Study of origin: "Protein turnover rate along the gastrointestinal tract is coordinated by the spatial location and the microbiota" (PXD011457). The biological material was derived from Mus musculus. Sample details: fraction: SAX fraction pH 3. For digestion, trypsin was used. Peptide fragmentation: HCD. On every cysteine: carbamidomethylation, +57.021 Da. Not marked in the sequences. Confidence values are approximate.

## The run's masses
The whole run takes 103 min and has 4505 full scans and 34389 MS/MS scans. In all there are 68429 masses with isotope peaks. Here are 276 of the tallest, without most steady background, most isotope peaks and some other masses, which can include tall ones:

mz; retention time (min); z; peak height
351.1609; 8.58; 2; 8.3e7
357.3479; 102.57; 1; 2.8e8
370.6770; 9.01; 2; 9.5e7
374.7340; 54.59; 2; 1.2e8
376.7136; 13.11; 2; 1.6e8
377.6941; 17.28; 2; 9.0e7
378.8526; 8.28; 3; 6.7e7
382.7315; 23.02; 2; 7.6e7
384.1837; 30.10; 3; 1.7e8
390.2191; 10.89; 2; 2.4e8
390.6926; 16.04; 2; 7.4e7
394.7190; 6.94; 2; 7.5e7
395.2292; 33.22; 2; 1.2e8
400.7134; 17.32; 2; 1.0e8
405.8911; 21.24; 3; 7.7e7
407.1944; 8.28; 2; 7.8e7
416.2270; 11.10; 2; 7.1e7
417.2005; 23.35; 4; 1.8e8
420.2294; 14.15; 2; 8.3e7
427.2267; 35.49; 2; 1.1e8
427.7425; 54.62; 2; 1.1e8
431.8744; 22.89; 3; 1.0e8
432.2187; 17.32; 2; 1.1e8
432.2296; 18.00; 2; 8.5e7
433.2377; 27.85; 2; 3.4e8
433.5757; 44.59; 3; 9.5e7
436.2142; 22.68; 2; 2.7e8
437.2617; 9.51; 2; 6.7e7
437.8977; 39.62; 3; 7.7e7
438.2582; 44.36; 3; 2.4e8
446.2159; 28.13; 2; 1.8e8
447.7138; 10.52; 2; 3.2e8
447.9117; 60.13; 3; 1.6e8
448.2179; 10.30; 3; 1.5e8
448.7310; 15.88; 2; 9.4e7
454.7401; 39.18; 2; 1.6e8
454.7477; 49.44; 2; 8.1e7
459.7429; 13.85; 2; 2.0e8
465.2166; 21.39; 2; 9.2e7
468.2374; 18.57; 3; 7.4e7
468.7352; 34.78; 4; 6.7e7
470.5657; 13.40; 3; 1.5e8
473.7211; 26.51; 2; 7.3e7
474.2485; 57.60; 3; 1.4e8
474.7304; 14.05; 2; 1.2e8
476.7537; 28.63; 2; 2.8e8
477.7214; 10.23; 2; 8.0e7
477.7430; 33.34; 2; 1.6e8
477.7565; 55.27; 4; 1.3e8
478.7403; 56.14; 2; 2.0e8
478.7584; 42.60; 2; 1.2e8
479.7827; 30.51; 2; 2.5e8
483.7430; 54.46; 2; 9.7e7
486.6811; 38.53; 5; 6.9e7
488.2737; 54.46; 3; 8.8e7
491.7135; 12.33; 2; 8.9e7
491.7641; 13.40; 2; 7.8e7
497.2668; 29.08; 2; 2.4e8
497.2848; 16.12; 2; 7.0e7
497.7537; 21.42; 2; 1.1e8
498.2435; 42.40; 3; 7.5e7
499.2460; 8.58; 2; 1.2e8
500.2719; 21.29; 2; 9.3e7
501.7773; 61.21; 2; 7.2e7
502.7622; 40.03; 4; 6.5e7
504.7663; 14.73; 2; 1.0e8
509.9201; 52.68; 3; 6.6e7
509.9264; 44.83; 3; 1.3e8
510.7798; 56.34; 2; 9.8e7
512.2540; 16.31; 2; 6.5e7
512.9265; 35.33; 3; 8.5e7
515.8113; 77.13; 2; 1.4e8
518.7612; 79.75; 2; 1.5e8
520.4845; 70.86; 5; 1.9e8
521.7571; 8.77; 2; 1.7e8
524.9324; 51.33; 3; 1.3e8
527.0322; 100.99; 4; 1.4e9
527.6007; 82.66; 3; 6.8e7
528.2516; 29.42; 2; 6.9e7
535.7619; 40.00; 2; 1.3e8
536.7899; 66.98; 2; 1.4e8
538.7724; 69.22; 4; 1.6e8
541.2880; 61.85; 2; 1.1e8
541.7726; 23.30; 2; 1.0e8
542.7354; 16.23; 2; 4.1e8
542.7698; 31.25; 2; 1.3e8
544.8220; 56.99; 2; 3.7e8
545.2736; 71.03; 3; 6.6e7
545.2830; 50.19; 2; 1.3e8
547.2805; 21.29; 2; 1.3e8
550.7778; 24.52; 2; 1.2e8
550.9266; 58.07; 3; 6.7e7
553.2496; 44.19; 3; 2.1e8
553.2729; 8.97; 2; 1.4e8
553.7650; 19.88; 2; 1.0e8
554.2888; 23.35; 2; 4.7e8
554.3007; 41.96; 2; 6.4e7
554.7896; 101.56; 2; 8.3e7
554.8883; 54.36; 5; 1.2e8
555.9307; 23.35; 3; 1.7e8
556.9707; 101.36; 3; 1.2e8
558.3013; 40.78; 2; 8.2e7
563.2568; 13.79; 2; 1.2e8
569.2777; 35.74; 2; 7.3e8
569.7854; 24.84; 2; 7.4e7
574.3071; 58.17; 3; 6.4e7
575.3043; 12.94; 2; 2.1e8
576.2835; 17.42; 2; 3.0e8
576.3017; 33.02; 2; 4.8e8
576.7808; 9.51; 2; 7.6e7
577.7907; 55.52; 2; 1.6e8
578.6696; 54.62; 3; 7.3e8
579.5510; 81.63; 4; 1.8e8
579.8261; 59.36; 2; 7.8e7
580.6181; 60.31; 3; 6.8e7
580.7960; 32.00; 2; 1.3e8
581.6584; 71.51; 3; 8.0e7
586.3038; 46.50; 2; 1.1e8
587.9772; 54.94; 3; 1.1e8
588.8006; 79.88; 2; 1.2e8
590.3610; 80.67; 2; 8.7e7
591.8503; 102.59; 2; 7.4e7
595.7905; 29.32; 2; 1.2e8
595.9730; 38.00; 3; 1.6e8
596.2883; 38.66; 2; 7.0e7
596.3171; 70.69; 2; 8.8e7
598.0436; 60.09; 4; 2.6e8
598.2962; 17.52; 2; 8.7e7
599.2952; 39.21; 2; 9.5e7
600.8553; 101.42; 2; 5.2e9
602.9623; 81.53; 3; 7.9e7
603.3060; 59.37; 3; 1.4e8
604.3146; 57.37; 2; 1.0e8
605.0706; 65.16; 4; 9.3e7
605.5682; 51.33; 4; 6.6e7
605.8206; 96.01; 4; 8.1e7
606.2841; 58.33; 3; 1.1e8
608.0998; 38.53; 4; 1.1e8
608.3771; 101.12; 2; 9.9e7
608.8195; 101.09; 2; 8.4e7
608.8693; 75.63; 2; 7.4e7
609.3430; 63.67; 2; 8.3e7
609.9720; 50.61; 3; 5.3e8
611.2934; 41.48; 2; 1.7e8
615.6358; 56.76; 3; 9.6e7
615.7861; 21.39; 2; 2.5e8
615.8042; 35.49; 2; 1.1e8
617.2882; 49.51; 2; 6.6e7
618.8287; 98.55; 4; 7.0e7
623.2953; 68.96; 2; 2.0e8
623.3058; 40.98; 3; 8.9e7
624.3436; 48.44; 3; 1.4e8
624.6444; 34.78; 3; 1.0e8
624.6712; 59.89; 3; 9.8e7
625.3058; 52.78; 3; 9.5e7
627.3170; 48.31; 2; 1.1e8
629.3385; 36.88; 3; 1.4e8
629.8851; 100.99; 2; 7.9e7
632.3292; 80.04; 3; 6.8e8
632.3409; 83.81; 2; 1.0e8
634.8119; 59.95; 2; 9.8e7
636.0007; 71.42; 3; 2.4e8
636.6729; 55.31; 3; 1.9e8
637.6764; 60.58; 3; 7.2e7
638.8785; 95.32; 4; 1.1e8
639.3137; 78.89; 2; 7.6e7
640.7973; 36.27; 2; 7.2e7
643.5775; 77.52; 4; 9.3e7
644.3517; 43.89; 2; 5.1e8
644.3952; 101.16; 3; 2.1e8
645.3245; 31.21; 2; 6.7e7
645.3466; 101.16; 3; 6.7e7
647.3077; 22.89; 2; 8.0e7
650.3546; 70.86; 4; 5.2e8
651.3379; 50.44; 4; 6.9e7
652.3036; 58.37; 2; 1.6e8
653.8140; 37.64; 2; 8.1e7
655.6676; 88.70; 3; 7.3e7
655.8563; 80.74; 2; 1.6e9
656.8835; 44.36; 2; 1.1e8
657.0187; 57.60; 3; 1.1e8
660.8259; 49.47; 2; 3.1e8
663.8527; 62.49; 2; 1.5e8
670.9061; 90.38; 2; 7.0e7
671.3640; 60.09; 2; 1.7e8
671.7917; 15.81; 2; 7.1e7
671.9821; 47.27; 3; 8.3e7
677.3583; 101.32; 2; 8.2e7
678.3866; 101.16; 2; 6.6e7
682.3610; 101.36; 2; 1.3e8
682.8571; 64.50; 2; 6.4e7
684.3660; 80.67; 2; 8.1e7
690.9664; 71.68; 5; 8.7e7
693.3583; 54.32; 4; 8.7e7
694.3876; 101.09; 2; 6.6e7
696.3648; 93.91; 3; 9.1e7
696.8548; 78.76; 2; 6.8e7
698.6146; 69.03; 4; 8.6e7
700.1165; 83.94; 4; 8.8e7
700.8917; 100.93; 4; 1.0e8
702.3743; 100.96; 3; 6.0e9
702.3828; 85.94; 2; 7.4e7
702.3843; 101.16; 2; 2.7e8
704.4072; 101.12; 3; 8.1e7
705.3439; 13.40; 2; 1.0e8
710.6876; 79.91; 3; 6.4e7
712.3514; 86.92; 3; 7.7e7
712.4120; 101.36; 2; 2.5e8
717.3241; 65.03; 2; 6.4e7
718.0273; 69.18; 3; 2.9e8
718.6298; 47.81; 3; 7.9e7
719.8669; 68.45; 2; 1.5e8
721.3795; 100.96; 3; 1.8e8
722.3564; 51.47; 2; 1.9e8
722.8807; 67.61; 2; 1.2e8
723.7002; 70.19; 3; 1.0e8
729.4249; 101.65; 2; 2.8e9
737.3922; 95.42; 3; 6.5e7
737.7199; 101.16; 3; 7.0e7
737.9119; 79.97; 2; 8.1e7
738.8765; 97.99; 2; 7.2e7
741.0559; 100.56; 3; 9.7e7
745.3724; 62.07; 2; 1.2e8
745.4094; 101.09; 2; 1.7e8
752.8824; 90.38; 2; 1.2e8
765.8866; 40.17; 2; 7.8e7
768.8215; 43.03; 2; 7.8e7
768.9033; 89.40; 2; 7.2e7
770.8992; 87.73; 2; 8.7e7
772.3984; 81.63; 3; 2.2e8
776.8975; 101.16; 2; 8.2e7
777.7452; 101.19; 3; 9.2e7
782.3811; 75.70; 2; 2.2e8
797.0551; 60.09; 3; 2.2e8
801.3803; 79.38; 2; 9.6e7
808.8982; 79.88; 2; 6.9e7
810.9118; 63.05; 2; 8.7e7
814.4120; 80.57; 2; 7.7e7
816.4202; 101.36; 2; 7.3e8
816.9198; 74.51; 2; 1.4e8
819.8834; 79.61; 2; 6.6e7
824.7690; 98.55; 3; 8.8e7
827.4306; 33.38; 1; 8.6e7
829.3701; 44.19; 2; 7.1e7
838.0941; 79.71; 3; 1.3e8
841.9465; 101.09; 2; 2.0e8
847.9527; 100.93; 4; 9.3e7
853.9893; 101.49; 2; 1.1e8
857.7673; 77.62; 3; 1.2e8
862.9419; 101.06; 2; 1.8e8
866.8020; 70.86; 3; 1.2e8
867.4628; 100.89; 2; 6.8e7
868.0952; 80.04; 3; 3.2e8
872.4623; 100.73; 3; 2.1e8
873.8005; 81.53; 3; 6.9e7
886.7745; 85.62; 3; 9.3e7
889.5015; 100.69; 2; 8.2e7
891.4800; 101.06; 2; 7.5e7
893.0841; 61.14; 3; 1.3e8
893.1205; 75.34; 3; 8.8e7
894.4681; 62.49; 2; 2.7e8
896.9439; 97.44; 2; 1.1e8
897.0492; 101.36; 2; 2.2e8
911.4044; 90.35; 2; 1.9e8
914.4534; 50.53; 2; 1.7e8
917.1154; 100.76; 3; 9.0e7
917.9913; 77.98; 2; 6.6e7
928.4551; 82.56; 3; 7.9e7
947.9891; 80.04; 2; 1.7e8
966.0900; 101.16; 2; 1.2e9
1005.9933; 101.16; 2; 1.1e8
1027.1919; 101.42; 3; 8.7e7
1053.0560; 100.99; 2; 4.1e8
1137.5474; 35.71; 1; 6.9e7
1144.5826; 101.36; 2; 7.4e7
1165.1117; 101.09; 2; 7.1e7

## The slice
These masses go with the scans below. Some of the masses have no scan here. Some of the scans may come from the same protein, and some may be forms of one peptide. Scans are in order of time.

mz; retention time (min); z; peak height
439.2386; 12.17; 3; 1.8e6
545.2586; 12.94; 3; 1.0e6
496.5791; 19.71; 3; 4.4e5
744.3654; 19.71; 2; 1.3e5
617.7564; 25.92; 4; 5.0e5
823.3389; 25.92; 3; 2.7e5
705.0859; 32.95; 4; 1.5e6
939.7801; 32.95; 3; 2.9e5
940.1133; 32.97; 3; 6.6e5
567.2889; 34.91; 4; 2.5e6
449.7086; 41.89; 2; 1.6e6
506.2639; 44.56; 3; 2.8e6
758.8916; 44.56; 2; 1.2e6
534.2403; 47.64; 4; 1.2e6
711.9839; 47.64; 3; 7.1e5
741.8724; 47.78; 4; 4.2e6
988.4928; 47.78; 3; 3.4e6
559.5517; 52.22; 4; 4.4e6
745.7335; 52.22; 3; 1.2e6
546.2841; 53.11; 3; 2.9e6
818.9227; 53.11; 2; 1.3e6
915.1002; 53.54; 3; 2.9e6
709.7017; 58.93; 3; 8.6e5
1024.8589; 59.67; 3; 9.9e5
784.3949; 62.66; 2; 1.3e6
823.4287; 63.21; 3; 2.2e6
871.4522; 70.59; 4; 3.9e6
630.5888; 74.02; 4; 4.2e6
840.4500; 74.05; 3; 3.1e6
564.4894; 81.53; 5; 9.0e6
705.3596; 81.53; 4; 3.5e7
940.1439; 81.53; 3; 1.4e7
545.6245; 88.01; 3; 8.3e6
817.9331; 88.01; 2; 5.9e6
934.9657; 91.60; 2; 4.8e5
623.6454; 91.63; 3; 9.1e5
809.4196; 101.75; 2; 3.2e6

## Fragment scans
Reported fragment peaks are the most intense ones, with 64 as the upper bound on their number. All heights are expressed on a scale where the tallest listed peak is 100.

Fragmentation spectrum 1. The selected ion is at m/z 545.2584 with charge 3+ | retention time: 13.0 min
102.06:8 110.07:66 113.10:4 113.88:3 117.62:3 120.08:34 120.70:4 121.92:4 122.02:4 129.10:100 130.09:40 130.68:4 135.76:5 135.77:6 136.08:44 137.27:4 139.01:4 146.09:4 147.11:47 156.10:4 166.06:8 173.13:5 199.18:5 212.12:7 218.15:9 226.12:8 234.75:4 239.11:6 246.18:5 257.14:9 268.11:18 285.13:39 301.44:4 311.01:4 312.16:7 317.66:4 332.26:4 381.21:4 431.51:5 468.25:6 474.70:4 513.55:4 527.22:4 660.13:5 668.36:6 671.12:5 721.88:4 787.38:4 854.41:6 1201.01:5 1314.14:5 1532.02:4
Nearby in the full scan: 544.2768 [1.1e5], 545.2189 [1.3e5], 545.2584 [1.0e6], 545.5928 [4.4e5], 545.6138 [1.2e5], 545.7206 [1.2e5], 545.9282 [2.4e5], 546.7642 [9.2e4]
Best candidate: FHTQHEGESLSYAK 99%
From: Nuclear receptor coactivator 2 (Ncoa2, Q61026)
Matched peaks: 102.06 is E immonium; 110.07 is H immonium; 120.08 is F immonium; 129.10 is y1-H2O; 130.09 is y1-NH3; 136.08 is Y immonium; 147.11 is y1; 218.15 is y2; 239.11 is internal HT; 257.14 is a2; 285.13 is b2; 381.21 is y3; 468.25 is y4; 474.70 is b8-H2O 2+; 527.22 is b9 2+; 668.36 is y6

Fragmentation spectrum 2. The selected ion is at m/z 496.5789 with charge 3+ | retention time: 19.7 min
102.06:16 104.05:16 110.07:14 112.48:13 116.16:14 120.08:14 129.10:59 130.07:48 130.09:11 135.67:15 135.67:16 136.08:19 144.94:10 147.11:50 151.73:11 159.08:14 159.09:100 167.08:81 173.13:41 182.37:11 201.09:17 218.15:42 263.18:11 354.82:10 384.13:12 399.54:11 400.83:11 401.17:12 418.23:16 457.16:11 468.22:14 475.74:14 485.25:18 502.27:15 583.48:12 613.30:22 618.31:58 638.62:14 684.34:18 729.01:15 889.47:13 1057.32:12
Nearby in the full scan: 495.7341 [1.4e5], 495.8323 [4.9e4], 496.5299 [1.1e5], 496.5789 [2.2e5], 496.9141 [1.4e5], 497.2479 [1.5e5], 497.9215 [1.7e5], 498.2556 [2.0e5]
Best candidate: QREAQAWAEAEAK 99%
From: LIM domain only 7 (Lmo7, A0AAQ4VMW3)
Matched peaks: 102.06 is E immonium; 129.10 is y1-H2O; 130.09 is y1-NH3; 147.11 is y1; 159.09 is W immonium; 218.15 is y2; 401.17 is internal AEAE; 418.23 is y4; 468.22 is b4-NH3; 485.25 is b4; 613.30 is b5; 618.31 is y6; 684.34 is b6

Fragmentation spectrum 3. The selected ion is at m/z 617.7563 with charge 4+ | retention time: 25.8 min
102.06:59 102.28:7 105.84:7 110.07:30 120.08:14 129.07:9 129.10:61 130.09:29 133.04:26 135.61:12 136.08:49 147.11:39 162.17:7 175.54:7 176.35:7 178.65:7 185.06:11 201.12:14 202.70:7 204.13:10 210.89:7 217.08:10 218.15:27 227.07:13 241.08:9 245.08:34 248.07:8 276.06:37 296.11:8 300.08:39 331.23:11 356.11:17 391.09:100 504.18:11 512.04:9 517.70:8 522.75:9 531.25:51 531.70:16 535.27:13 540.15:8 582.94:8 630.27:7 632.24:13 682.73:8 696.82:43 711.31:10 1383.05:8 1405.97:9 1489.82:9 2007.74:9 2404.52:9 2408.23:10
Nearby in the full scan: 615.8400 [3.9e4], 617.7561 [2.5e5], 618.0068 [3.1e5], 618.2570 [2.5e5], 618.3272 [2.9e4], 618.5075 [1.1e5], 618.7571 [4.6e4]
Best candidate: DCDLQEDEACYNCGRGGHIAK 90%
From: CCHC-type zinc finger nucleic acid binding protein (Cnbp, P53996)
Matched peaks: 102.06 is E immonium; 110.07 is H immonium; 129.10 is y1-H2O; 130.09 is y1-NH3; 133.04 is C(cam) immonium; 136.08 is Y immonium; 147.11 is y1; 201.12 is y2-NH3; 217.08 is internal ED-CO; 218.15 is y2; 227.07 is internal ED-H2O; 245.08 is internal ED; 248.07 is a2; 276.06 is b2; 331.23 is y3; 391.09 is b3; 504.18 is b4; 535.27 is y10 2+; 632.24 is b5; 696.82 is y12 2+

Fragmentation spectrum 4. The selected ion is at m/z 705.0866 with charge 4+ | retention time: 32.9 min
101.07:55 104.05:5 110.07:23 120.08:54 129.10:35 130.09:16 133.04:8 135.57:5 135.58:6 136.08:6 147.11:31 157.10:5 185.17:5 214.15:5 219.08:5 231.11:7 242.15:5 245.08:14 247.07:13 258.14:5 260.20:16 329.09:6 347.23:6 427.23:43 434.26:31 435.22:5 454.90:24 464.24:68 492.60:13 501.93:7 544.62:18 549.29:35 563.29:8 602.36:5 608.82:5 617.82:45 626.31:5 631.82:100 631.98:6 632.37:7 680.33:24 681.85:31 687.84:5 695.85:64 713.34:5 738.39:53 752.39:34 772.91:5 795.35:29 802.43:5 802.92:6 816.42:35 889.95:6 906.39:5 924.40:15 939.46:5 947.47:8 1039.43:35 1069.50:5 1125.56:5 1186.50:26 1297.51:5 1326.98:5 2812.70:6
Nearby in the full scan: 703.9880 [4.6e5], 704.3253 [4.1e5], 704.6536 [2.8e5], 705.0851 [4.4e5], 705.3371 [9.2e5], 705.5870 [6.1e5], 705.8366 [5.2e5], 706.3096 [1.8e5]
Best candidate: SPSGRASTRPQHQIQFDEDMDSSLK 99%
From: Small ribosomal subunit protein mS31 (Mrps31, Q61733)
Matched peaks: 101.07 is Q immonium; 104.05 is M immonium; 110.07 is H immonium; 120.08 is F immonium; 129.10 is y1-H2O; 130.09 is y1-NH3; 147.11 is y1; 157.10 is a2; 214.15 is internal QI-CO; 219.08 is internal DM-CO; 242.15 is internal QI; 245.08 is internal DE; 247.07 is internal DM; 260.20 is y2; 347.23 is y3; 434.26 is y4; 464.24 is b13 3+; 501.93 is b14 3+; 544.62 is b15 3+; 549.29 is y5; 563.29 is b11 2+; 631.82 is b12 2+; 631.98 is b17 3+; 680.33 is y6; 695.85 is b13 2+; 713.34 is b19 3+; 752.39 is b14 2+; 795.35 is y7; 816.42 is b15 2+; 889.95 is b16 2+; 906.39 is y8-H2O; 924.40 is y8; 947.47 is b17 2+; 1039.43 is y9; 1069.50 is b19 2+; 1186.50 is y10

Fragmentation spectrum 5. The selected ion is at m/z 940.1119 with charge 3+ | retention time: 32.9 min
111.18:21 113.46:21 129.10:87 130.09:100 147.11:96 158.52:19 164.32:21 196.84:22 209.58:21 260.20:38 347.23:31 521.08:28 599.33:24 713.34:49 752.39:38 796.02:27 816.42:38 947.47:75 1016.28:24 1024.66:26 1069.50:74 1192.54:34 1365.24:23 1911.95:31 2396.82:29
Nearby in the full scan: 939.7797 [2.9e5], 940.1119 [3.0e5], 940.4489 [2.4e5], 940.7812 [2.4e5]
Best candidate: SPSGRASTRPQHQIQFDEDMDSSLK as its M+1 isotope 90%
From: Small ribosomal subunit protein mS31 (Mrps31, Q61733)
Matched peaks: 129.10 is y1-H2O; 130.09 is y1-NH3; 147.11 is y1; 260.20 is y2; 347.23 is y3; 752.39 is b14 2+; 816.42 is b15 2+; 947.47 is b17 2+; 1069.50 is b19 2+; 1192.54 is b21 2+

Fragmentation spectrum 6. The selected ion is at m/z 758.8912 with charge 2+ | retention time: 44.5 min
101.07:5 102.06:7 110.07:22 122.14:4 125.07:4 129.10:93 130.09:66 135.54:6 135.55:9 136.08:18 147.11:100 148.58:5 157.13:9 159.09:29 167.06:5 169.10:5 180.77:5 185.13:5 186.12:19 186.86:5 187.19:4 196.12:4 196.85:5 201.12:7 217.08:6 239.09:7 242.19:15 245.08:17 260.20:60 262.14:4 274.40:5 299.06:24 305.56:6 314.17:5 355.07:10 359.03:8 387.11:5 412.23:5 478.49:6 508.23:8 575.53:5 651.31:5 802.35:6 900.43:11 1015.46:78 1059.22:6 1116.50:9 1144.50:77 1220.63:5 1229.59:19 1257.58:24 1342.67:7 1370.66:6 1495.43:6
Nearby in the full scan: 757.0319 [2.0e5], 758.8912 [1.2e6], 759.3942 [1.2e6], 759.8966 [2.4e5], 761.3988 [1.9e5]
Best candidate: GGVWRNTEDEILK 85% or something else 15%
From: Cell division cycle 5-like protein (Cdc5l, Q6A068)
Matched peaks: 102.06 is E immonium; 129.10 is y1-H2O; 130.09 is y1-NH3; 147.11 is y1; 159.09 is W immonium; 186.12 is a3; 217.08 is internal ED-CO; 242.19 is y2-H2O; 245.08 is internal ED; 260.20 is y2; 508.23 is b9 2+; 900.43 is b8; 1015.46 is b9; 1144.50 is b10; 1229.59 is a11; 1257.58 is b11; 1342.67 is a12; 1370.66 is b12

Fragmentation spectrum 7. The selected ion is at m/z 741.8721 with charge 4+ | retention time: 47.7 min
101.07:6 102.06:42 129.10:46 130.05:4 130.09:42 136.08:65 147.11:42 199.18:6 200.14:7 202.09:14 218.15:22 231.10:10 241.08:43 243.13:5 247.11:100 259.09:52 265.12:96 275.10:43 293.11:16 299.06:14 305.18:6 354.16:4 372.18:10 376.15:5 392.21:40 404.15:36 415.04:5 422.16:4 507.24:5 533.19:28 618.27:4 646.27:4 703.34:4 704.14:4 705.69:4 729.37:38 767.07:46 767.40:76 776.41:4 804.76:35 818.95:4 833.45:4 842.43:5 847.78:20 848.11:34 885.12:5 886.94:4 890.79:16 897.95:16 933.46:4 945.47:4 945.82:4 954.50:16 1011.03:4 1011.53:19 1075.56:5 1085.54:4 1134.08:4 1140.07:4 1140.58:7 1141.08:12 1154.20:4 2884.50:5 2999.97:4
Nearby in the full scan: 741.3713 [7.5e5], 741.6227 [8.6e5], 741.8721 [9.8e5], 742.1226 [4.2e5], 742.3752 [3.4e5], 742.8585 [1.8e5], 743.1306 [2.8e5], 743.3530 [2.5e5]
Best candidate: EYEELLASVRANNRQQQQGLQDSSAK as its M+2 isotope 98%
From: Protein POF1B (Pof1b, Q8K4L4)
Matched peaks: 101.07 is Q immonium; 102.06 is a1; 129.10 is y1-H2O; 130.09 is y1-NH3; 136.08 is Y immonium; 147.11 is y1; 200.14 is y2-H2O; 218.15 is y2; 231.10 is internal EE-CO; 241.08 is internal EE-H2O; 243.13 is internal EL; 259.09 is internal EE; 265.12 is a2; 275.10 is b2-H2O; 293.11 is b2; 305.18 is y3; 354.16 is internal EEL-H2O; 372.18 is internal EEL; 392.21 is y4; 404.15 is b3-H2O; 422.16 is b3; 507.24 is y5; 533.19 is b4-H2O; 618.27 is y6-NH3; 646.27 is b5-H2O; 705.69 is y19 3+; 729.37 is y20 3+; 767.07 is y21 3+; 767.40 is y21 3+ iso1; 804.76 is y22 3+; 847.78 is y23 3+; 848.11 is y23 3+ iso1; 886.94 is y16 2+; 890.79 is y24 3+; 933.46 is y9

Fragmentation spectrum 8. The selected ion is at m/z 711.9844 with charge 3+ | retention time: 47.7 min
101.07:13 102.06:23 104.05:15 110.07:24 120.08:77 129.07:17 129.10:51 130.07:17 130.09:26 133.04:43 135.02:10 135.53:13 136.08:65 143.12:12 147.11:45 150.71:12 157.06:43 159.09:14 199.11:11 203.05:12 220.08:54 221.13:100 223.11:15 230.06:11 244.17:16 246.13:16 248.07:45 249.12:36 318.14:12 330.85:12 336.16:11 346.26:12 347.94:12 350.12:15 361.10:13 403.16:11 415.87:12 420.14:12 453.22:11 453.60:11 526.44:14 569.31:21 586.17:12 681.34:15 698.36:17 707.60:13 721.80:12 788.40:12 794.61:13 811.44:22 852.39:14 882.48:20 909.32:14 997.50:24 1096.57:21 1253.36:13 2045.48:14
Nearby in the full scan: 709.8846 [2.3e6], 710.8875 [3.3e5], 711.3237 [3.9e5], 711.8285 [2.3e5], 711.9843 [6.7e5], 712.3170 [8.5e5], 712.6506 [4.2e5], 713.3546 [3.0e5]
Best candidate: CSMQCLEEVDALEERHK 99%
From: Thiopurine S-methyltransferase (Tpmt, O55060)
Matched peaks: 101.07 is Q immonium; 102.06 is E immonium; 104.05 is M immonium; 110.07 is H immonium; 129.10 is y1-H2O; 130.09 is y1-NH3; 133.04 is a1; 147.11 is y1; 220.08 is a2; 230.06 is b2-H2O; 248.07 is b2; 361.10 is b3-H2O; 403.16 is internal CLE; 420.14 is internal MQC; 569.31 is y4; 681.34 is y5-NH3; 698.36 is y5; 811.44 is y6; 882.48 is y7; 909.32 is b7; 997.50 is y8; 1096.57 is y9

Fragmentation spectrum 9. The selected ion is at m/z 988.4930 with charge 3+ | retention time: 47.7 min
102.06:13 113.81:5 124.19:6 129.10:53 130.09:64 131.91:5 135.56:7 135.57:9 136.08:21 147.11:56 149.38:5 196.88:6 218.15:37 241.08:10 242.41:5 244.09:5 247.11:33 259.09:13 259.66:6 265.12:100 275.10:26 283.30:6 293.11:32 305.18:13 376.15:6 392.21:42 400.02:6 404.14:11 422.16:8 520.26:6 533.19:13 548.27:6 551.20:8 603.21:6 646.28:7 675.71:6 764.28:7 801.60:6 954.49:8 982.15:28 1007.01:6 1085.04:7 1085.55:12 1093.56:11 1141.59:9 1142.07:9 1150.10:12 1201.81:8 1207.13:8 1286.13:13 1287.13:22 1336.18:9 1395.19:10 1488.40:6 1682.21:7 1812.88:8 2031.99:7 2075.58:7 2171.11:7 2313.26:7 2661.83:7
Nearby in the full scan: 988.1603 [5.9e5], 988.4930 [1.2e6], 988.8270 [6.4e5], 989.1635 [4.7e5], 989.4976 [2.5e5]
Best candidate: EYEELLASVRANNRQQQQGLQDSSAK as its M+1 isotope 90%
From: Protein POF1B (Pof1b, Q8K4L4)
Matched peaks: 102.06 is a1; 129.10 is y1-H2O; 130.09 is y1-NH3; 136.08 is Y immonium; 147.11 is y1; 218.15 is y2; 241.08 is internal EE-H2O; 244.09 is internal QD; 259.09 is internal EE; 265.12 is a2; 275.10 is b2-H2O; 293.11 is b2; 305.18 is y3; 392.21 is y4; 404.14 is b3-H2O; 422.16 is b3; 533.19 is b4-H2O; 551.20 is b4; 646.28 is b5-H2O; 982.15 is prec-H2O 3+; 1085.04 is y20-NH3 2+; 1085.55 is y20-NH3 2+ iso1; 1093.56 is y20 2+; 1141.59 is y21-NH3 2+; 1150.10 is y21 2+; 1286.13 is b22 2+

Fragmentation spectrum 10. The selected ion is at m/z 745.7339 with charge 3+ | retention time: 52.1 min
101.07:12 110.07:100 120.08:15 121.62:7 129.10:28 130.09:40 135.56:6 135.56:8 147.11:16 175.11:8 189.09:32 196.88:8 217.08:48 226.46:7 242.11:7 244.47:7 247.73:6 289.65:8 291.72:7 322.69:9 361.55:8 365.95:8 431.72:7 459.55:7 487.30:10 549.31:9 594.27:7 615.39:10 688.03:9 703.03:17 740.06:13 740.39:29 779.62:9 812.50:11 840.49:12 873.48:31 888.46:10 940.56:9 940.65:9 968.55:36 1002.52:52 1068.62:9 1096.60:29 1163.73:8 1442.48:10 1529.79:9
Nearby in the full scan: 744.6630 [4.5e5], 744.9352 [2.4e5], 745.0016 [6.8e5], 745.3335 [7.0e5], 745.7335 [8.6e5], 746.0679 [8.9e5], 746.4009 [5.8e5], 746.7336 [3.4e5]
Best candidate: SELLRQLQQHEEELRAQK 90%
From: Small ribosomal subunit protein mS31 (Mrps31, Q61733)
Matched peaks: 101.07 is Q immonium; 110.07 is H immonium; 129.10 is y1-H2O; 130.09 is y1-NH3; 147.11 is y1; 189.09 is a2; 217.08 is b2; 615.39 is y5; 740.06 is prec-NH3 3+; 740.39 is prec-NH3 3+ iso1; 812.50 is a7; 840.49 is b7; 873.48 is y7; 888.46 is y14-NH3 2+; 940.56 is a8; 968.55 is b8; 1002.52 is y8; 1068.62 is a9; 1096.60 is b9

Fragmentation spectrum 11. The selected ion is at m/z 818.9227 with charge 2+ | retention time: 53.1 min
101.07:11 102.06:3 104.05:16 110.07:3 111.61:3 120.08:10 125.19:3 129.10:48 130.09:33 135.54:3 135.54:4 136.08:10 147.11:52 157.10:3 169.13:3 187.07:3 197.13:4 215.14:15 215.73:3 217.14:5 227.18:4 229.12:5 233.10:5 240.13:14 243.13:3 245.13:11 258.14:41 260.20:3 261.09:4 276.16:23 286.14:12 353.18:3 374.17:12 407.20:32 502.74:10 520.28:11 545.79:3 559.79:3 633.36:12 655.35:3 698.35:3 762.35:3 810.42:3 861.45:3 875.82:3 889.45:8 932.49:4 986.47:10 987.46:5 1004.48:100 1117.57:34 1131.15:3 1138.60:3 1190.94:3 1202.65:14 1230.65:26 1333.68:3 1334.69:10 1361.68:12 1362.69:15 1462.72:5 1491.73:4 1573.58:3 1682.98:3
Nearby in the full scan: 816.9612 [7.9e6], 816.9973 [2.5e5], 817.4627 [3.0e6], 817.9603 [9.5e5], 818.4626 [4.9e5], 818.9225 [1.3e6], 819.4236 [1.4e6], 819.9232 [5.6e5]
Best candidate: ELQQRYADLLMEK 99%
From: Cell division cycle 5-like protein (Cdc5l, Q6A068)
Matched peaks: 101.07 is Q immonium; 102.06 is a1; 104.05 is M immonium; 129.10 is y1-H2O; 130.09 is y1-NH3; 136.08 is Y immonium; 147.11 is y1; 187.07 is internal AD; 215.14 is a2; 217.14 is internal LM-CO; 227.18 is internal LL; 229.12 is internal DL; 233.10 is internal ME-CO; 243.13 is b2; 245.13 is internal LM; 258.14 is y2-H2O; 261.09 is internal ME; 276.16 is y2; 353.18 is b3-H2O; 374.17 is internal LME; 407.20 is y3; 502.74 is b8 2+; 520.28 is y4; 633.36 is y5; 655.35 is b5; 810.42 is prec-NH3 2+; 861.45 is a7; 889.45 is b7; 986.47 is b8-H2O; 987.46 is b8-NH3; 1004.48 is b8; 1117.57 is b9; 1138.60 is y9; 1202.65 is a10; 1230.65 is b10; 1333.68 is a11; 1361.68 is b11; 1362.69 is b11 iso1

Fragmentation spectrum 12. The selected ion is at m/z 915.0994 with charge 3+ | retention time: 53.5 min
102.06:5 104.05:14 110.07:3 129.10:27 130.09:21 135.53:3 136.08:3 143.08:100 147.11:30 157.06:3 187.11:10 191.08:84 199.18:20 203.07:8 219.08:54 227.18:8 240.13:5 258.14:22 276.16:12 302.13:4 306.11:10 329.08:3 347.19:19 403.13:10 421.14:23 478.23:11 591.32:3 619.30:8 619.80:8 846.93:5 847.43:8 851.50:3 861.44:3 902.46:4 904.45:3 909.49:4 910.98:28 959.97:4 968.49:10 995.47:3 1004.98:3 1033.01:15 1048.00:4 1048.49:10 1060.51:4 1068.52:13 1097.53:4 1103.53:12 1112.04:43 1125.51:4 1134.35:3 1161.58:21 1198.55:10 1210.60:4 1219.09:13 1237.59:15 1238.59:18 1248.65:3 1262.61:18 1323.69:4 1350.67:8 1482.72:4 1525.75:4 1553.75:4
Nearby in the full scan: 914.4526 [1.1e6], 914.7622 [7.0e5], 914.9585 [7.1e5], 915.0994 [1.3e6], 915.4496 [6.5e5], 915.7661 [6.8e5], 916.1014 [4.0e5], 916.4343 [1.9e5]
Best candidate: SMSDVSAEDVQNLRQVRYEEMQK as its M+1 isotope 99%
From: LIM domain only 7 (Lmo7, A0AAQ4VMW3)
Matched peaks: 102.06 is E immonium; 104.05 is M immonium; 129.10 is y1-H2O; 130.09 is y1-NH3; 136.08 is Y immonium; 147.11 is y1; 187.11 is internal VS; 191.08 is a2; 203.07 is internal SD; 219.08 is b2; 258.14 is y2-NH3; 302.13 is internal SDV; 306.11 is b3; 403.13 is b4-H2O; 421.14 is b4; 861.44 is y13 2+; 902.46 is y14-NH3 2+; 910.98 is y14 2+; 959.97 is y15-NH3 2+; 968.49 is y15 2+; 1033.01 is y16 2+; 1068.52 is y17 2+; 1103.53 is y18-NH3 2+; 1112.04 is y18 2+; 1161.58 is y19 2+; 1210.60 is y9; 1219.09 is y20 2+; 1262.61 is y21 2+

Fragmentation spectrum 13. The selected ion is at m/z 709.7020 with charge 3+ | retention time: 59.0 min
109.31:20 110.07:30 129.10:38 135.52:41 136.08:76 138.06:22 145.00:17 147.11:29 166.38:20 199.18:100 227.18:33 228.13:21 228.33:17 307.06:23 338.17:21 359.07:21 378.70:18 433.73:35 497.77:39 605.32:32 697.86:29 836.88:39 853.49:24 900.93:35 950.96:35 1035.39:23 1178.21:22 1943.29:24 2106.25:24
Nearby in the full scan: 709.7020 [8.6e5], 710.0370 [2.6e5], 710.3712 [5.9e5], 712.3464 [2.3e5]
Best candidate: LLVGAYDADVDIRDYSGRK as its M+1 isotope 90%
From: Ankyrin repeat domain-containing protein SOWAHC (Sowahc, Q8C0J6)
Matched peaks: 129.10 is y1-H2O; 136.08 is Y immonium; 147.11 is y1; 199.18 is a2; 227.18 is b2; 228.13 is internal VGA; 497.77 is y8 2+; 697.86 is y12 2+; 900.93 is y16 2+

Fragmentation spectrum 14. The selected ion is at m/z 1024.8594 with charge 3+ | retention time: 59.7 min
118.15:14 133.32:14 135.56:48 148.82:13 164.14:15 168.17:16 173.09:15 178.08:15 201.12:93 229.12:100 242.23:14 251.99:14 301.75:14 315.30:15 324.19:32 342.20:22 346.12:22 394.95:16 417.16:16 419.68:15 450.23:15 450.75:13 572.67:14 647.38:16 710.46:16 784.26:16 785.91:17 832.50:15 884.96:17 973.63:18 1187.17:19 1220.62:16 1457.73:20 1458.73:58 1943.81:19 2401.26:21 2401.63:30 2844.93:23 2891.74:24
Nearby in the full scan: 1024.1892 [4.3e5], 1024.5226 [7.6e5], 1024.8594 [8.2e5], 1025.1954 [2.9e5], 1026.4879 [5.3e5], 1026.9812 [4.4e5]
Best candidate: EVIATEDVASLSSPTLPSSSLSHDRAVSSK as its M+2 isotope 60% or something else 40%
From: LIM domain only 7 (Lmo7, A0AAQ4VMW3), if the peptide is right
Matched peaks: 201.12 is a2; 229.12 is b2; 324.19 is y6 2+; 342.20 is b3; 346.12 is internal TED; 417.16 is internal ATED; 450.23 is y8 2+; 647.38 is y6; 785.91 is y15 2+; 884.96 is y17 2+; 1457.73 is y14; 1458.73 is y14 iso1

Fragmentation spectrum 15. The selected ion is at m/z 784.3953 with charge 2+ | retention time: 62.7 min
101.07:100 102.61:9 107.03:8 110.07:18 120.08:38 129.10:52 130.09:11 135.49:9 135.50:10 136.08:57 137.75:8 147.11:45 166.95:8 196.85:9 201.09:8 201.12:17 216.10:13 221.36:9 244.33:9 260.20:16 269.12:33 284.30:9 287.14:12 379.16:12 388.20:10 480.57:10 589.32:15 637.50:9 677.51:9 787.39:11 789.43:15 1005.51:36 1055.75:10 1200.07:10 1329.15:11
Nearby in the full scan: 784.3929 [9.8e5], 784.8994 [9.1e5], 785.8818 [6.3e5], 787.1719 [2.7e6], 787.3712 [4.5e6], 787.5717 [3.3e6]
Best candidate: ASQYLSESIAEEIK 90%
From: Ankyrin repeat domain-containing protein SOWAHC (Sowahc, Q8C0J6)
Matched peaks: 101.07 is Q immonium; 129.10 is y1-H2O; 130.09 is y1-NH3; 136.08 is Y immonium; 147.11 is y1; 260.20 is y2; 269.12 is b3-H2O; 287.14 is b3; 379.16 is internal SQY; 589.32 is y5; 789.43 is y7; 1005.51 is y9

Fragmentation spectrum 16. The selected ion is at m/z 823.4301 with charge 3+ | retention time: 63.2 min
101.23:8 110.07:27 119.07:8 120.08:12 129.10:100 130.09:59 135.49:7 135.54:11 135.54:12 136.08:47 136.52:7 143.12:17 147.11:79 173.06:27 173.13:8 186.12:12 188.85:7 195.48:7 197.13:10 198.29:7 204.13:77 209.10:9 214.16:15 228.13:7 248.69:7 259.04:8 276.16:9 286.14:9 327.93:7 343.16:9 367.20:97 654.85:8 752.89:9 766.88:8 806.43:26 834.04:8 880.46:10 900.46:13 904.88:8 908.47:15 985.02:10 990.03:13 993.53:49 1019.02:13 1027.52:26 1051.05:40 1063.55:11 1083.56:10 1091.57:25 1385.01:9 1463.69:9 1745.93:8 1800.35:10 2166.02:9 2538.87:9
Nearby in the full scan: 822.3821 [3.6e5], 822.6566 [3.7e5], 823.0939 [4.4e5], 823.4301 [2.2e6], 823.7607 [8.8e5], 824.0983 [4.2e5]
Best candidate: DGLGFCALIHRHRPELIDYGK as its M+1 isotope 90%
From: Alpha-actinin-1 (Actn1, Q7TPR4)
Matched peaks: 110.07 is H immonium; 120.08 is F immonium; 129.10 is y1-H2O; 130.09 is y1-NH3; 136.08 is Y immonium; 147.11 is y1; 173.06 is b2; 186.12 is y2-H2O; 204.13 is y2; 228.13 is internal GLG; 286.14 is b3; 343.16 is b4; 367.20 is y3; 985.02 is b17-NH3 2+; 993.53 is b17 2+; 1051.05 is b18 2+; 1091.57 is y18 2+

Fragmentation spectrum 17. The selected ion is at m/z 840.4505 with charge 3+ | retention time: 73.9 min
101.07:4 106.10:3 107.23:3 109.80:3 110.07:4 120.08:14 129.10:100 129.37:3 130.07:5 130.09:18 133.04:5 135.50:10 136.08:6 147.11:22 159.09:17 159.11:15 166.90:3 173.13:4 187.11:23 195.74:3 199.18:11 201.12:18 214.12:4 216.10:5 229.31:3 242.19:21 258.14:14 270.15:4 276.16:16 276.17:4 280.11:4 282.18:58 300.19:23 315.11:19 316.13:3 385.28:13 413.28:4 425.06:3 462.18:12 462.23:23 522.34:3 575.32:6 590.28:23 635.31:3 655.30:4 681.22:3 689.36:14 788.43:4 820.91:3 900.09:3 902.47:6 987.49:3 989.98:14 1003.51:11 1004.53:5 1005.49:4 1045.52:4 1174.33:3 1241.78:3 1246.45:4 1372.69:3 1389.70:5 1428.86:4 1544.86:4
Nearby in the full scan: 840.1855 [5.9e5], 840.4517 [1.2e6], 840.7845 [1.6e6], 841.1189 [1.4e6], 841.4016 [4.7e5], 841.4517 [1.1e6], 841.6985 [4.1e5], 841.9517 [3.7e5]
Best candidate: VSIIKPGCFKTDAVTNVNLWEK 99%
From: 11-beta-hydroxysteroid dehydrogenase type 2 (Hsd11b2, P51661)
Matched peaks: 120.08 is F immonium; 129.10 is y1-H2O; 130.09 is y1-NH3; 133.04 is C(cam) immonium; 147.11 is y1; 159.09 is W immonium; 159.11 is a2; 173.13 is internal SI-CO; 187.11 is b2; 201.12 is internal SI; 214.12 is internal NV; 216.10 is internal TN; 242.19 is internal IK; 258.14 is y2-H2O; 276.16 is y2; 276.17 is internal FK; 282.18 is b3-H2O; 300.19 is b3; 315.11 is internal PGC; 316.13 is internal WE; 385.28 is a4; 413.28 is b4; 462.18 is internal PGCF; 462.23 is y3; 575.32 is y4; 590.28 is internal PGCFK; 689.36 is y5; 788.43 is y6; 902.47 is y7; 989.98 is y17 2+; 1003.51 is y8; 1045.52 is y18-NH3 2+; 1372.69 is y12-NH3; 1389.70 is y12

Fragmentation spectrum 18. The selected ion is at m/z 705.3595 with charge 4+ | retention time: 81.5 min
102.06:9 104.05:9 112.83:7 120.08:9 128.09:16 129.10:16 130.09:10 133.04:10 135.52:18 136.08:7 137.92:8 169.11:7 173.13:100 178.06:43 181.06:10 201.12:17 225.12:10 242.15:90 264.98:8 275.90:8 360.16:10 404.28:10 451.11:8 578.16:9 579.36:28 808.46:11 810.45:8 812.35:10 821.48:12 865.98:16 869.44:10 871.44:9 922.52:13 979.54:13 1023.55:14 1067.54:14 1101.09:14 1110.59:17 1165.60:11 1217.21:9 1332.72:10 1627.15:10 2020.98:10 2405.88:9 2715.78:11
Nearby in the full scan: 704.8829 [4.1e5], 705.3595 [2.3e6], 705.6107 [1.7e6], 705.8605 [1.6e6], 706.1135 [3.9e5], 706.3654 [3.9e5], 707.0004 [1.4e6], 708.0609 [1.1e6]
Best candidate: CQSLEENNLSLRHTLSDLEYRLK 90%
From: Protein POF1B (Pof1b, Q8K4L4)
Matched peaks: 102.06 is E immonium; 129.10 is y1-H2O; 130.09 is y1-NH3; 133.04 is a1; 136.08 is Y immonium; 579.36 is y4; 821.48 is y6; 865.98 is y14 2+; 922.52 is y15 2+; 979.54 is y16 2+; 1023.55 is y8; 1101.09 is y18 2+; 1165.60 is y19 2+

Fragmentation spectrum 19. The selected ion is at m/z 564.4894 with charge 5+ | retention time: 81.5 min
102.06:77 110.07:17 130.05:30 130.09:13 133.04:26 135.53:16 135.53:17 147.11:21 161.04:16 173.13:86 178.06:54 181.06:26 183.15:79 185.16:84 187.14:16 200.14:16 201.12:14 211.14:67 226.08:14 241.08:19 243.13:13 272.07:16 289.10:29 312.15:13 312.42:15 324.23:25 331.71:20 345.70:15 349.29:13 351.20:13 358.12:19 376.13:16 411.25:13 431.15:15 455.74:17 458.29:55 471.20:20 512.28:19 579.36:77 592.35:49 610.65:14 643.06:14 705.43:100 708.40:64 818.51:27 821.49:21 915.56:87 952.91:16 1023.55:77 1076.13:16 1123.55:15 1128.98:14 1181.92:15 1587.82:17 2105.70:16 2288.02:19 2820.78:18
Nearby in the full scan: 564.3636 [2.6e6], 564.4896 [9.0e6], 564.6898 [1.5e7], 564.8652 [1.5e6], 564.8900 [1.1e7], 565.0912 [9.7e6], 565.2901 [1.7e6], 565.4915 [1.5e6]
Same neutral mass as scan 18, in a different charge state and at about the same time. Recurring here: that scan's y4, y6 and y8.
Best candidate: CQSLEENNLSLRHTLSDLEYRLK 90%
From: Protein POF1B (Pof1b, Q8K4L4)
Matched peaks: 102.06 is E immonium; 110.07 is H immonium; 130.09 is y1-NH3; 133.04 is a1; 147.11 is y1; 200.14 is y3-NH3 2+; 272.07 is b2-NH3; 289.10 is b2; 345.70 is y5-H2O 2+; 358.12 is b3-H2O; 376.13 is b3; 411.25 is y6 2+; 471.20 is b4-H2O; 512.28 is y8 2+; 579.36 is y4; 708.40 is y5; 821.49 is y6; 1023.55 is y8

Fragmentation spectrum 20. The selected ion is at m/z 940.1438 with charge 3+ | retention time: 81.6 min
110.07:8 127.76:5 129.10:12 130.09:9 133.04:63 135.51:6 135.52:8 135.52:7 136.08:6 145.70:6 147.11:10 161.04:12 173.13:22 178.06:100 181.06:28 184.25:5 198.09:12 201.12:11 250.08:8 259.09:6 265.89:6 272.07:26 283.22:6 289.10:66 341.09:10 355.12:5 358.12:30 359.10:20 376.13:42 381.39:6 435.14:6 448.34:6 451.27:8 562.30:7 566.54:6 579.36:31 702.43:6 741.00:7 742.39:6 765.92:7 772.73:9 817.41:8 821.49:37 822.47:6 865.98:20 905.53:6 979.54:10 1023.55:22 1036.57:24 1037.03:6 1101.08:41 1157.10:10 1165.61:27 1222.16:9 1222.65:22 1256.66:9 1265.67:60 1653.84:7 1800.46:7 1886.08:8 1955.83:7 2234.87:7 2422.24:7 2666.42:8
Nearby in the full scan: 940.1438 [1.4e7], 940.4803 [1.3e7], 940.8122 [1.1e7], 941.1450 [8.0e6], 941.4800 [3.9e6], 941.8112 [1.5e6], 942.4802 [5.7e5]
Same neutral mass as scan 18, in a different charge state and at about the same time. The peaks in common include scan 18's y4, y6, y8, y14 2+, y16 2+, y18 2+ and y19 2+.
Best candidate: CQSLEENNLSLRHTLSDLEYRLK 99%
From: Protein POF1B (Pof1b, Q8K4L4)
Matched peaks: 110.07 is H immonium; 129.10 is y1-H2O; 130.09 is y1-NH3; 133.04 is a1; 136.08 is Y immonium; 147.11 is y1; 173.13 is internal SL-CO; 201.12 is internal SL; 259.09 is internal EE; 272.07 is b2-NH3; 289.10 is b2; 358.12 is b3-H2O; 359.10 is b3-NH3; 376.13 is b3; 562.30 is internal LEYR; 579.36 is y4; 765.92 is y12 2+; 821.49 is y6; 822.47 is y13 2+; 865.98 is y14 2+; 979.54 is y16 2+; 1023.55 is y8; 1036.57 is y17 2+; 1101.08 is y18 2+; 1157.10 is y19-NH3 2+; 1165.61 is y19 2+; 1222.16 is y20 2+; 1256.66 is y21-H2O 2+; 1265.67 is y21 2+

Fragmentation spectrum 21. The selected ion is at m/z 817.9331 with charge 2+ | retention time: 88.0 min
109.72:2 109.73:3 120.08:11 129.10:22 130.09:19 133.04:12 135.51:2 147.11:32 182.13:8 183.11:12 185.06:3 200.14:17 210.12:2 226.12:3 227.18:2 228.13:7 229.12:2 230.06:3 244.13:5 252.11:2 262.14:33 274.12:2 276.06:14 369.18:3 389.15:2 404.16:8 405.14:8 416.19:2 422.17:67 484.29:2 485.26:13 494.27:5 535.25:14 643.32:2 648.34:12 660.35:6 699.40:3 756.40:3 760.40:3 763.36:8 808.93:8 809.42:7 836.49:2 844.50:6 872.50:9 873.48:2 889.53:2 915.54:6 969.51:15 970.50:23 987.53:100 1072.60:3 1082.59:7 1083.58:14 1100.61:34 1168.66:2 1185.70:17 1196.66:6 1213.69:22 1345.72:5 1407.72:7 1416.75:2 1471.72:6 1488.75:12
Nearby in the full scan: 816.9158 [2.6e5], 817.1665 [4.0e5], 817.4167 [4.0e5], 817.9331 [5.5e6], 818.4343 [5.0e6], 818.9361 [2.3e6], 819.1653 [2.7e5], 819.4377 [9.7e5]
Best candidate: QVFERLVDIICDK 99%
From: Ras-related protein Rab-3D (Rab3d, P35276)
Matched peaks: 120.08 is F immonium; 129.10 is y1-H2O; 130.09 is y1-NH3; 133.04 is C(cam) immonium; 147.11 is y1; 200.14 is a2; 210.12 is b2-H2O; 227.18 is internal II; 228.13 is b2; 229.12 is internal DI; 244.13 is y2-H2O; 262.14 is y2; 274.12 is internal IC; 276.06 is internal CD; 389.15 is internal ICD; 404.16 is y3-H2O; 405.14 is y3-NH3; 422.17 is y3; 484.29 is internal RLVD; 485.26 is b8-H2O 2+; 494.27 is b8 2+; 535.25 is y4; 643.32 is b5-NH3; 648.34 is y5; 660.35 is b5; 756.40 is b6-NH3; 763.36 is y6; 808.93 is prec-H2O 2+; 809.42 is prec-NH3 2+; 844.50 is a7; 872.50 is b7; 969.51 is b8-H2O; 970.50 is b8-NH3; 987.53 is b8; 1082.59 is b9-H2O; 1083.58 is b9-NH3; 1100.61 is b9; 1185.70 is a10; 1196.66 is b10-NH3; 1213.69 is b10; 1407.72 is y11; 1471.72 is b12-NH3; 1488.75 is b12

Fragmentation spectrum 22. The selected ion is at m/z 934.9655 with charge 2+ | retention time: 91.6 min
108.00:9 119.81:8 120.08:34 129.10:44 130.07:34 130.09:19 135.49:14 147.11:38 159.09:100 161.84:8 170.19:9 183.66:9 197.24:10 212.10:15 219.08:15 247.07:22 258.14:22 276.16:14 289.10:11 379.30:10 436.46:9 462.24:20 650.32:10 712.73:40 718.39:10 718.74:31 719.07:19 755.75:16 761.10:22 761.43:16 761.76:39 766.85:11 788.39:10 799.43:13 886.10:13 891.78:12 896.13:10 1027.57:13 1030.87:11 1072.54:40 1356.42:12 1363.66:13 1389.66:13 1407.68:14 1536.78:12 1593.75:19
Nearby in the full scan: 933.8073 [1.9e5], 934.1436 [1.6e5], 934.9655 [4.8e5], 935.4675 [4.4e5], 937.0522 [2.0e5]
Best candidate: DMLLERGVSAFSTWEK 90%
From: Transcription elongation regulator 1 (Tcerg1, Q8CGF7) (or a close relative)
Matched peaks: 120.08 is F immonium; 129.10 is y1-H2O; 130.09 is y1-NH3; 147.11 is y1; 159.09 is W immonium; 219.08 is a2; 247.07 is b2; 258.14 is y2-H2O; 276.16 is y2; 462.24 is y3; 650.32 is y5; 788.39 is b14-H2O 2+; 1072.54 is b10; 1407.68 is b13

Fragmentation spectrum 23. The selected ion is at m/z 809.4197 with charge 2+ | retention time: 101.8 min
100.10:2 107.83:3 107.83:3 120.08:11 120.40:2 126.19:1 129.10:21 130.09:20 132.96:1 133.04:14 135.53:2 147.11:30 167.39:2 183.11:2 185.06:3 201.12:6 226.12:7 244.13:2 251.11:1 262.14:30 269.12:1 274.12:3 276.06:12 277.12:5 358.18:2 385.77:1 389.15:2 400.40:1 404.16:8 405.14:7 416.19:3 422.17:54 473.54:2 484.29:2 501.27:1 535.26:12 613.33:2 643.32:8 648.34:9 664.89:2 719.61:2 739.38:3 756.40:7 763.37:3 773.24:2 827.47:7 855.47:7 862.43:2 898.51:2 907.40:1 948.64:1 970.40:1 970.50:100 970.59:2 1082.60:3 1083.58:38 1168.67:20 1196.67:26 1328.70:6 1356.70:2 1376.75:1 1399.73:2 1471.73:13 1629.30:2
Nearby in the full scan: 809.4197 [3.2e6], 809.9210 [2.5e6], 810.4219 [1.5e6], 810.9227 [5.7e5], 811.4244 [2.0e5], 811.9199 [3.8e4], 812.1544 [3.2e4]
Relative to scan 21, the neutral mass is about 17.03 Da lighter. Shared peaks include that scan's y1, y2, y3, y4, y5 and y6. Moved by the same mass: that scan's b5 to 643.32, b7 to 855.47, b8 to 970.50, b9 to 1083.58, b10 to 1196.67.
Best candidate: (-17.03)-QVFERLVDIICDK 99%
From: Ras-related protein Rab-3D (Rab3d, P35276)
Matched peaks: 120.08 is F immonium; 129.10 is y1-H2O; 130.09 is y1-NH3; 133.04 is C(cam) immonium; 147.11 is y1; 183.11 is a2; 244.13 is y2-H2O; 262.14 is y2; 274.12 is internal IC; 276.06 is internal CD; 277.12 is internal FE; 358.18 is b3; 389.15 is internal ICD; 404.16 is y3-H2O; 405.14 is y3-NH3; 422.17 is y3; 484.29 is internal RLVD; 535.26 is y4; 643.32 is b5; 648.34 is y5; 739.38 is b6-NH3; 756.40 is b6; 763.37 is y6; 827.47 is a7; 855.47 is b7; 862.43 is y7; 970.50 is b8; 1083.58 is b9; 1168.67 is a10; 1196.67 is b10; 1328.70 is a11; 1356.70 is b11; 1471.73 is b12

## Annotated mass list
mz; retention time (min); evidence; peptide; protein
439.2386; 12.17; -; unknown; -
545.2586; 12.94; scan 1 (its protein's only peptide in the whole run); FHTQHEGESLSYAK; Ncoa2 (rests on one peptide)
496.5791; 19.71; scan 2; QREAQAWAEAEAK; Lmo7
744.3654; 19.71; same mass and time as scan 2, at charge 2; QREAQAWAEAEAK; Lmo7
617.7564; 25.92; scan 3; DCDLQEDEACYNCGRGGHIAK; Cnbp
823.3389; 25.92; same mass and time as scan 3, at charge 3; DCDLQEDEACYNCGRGGHIAK; Cnbp
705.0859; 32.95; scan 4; SPSGRASTRPQHQIQFDEDMDSSLK; Mrps31
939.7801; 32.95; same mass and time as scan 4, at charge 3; SPSGRASTRPQHQIQFDEDMDSSLK; Mrps31
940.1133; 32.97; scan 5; SPSGRASTRPQHQIQFDEDMDSSLK as its M+1 isotope; Mrps31
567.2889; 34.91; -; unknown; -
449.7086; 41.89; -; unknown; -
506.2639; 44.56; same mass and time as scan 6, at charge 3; GGVWRNTEDEILK; Cdc5l
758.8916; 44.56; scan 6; GGVWRNTEDEILK; Cdc5l
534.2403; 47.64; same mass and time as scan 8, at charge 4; CSMQCLEEVDALEERHK; Tpmt
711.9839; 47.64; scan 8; CSMQCLEEVDALEERHK; Tpmt
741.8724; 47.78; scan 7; EYEELLASVRANNRQQQQGLQDSSAK as its M+2 isotope; Pof1b
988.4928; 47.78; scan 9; EYEELLASVRANNRQQQQGLQDSSAK as its M+1 isotope; Pof1b
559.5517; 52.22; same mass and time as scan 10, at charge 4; SELLRQLQQHEEELRAQK; Mrps31
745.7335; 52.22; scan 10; SELLRQLQQHEEELRAQK; Mrps31
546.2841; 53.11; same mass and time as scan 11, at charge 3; ELQQRYADLLMEK; Cdc5l
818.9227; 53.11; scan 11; ELQQRYADLLMEK; Cdc5l
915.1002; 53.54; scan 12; SMSDVSAEDVQNLRQVRYEEMQK as its M+1 isotope; Lmo7
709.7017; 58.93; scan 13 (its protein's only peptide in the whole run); LLVGAYDADVDIRDYSGRK as its M+1 isotope; Sowahc (rests on one peptide)
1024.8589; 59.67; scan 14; EVIATEDVASLSSPTLPSSSLSHDRAVSSK as its M+2 isotope (uncertain); Lmo7, if the peptide is right
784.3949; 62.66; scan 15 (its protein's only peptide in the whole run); ASQYLSESIAEEIK; Sowahc (rests on one peptide)
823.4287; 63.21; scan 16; DGLGFCALIHRHRPELIDYGK as its M+1 isotope; Actn1
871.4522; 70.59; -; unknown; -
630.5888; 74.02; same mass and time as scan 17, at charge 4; VSIIKPGCFKTDAVTNVNLWEK; Hsd11b2
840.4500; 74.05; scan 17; VSIIKPGCFKTDAVTNVNLWEK; Hsd11b2
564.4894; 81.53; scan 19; CQSLEENNLSLRHTLSDLEYRLK; Pof1b
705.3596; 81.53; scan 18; CQSLEENNLSLRHTLSDLEYRLK; Pof1b
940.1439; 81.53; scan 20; CQSLEENNLSLRHTLSDLEYRLK; Pof1b
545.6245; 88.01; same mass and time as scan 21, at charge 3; QVFERLVDIICDK; Rab3d
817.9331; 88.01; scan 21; QVFERLVDIICDK; Rab3d
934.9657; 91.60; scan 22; DMLLERGVSAFSTWEK; Tcerg1 (or a close relative)
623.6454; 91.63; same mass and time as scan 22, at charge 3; DMLLERGVSAFSTWEK; Tcerg1 (or a close relative)
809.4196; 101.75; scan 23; (-17.03)-QVFERLVDIICDK; Rab3d

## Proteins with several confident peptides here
- Scans 2 and 12: 2 peptides of LIM domain only 7 (Lmo7, A0AAQ4VMW3). These scans cover residues 652-674 and 1368-1380 of its 1713 residues. Scan 14 may belong here too.
- Scans 4, 5 and 10: 2 peptides of Small ribosomal subunit protein mS31 (Mrps31, Q61733). These scans cover residues 164-181 and 202-226 of its 384 residues.
- Scans 6 and 11: 2 peptides of Cell division cycle 5-like protein (Cdc5l, Q6A068). These scans cover residues 8-20 and 783-795 of its 802 residues.
- Scans 7, 9, 18, 19 and 20: 2 peptides of Protein POF1B (Pof1b, Q8K4L4). These scans cover residues 370-418 of its 587 residues.
- Scans 13 and 15: 2 peptides of Ankyrin repeat domain-containing protein SOWAHC (Sowahc, Q8C0J6). These scans cover residues 346-378 of its 512 residues.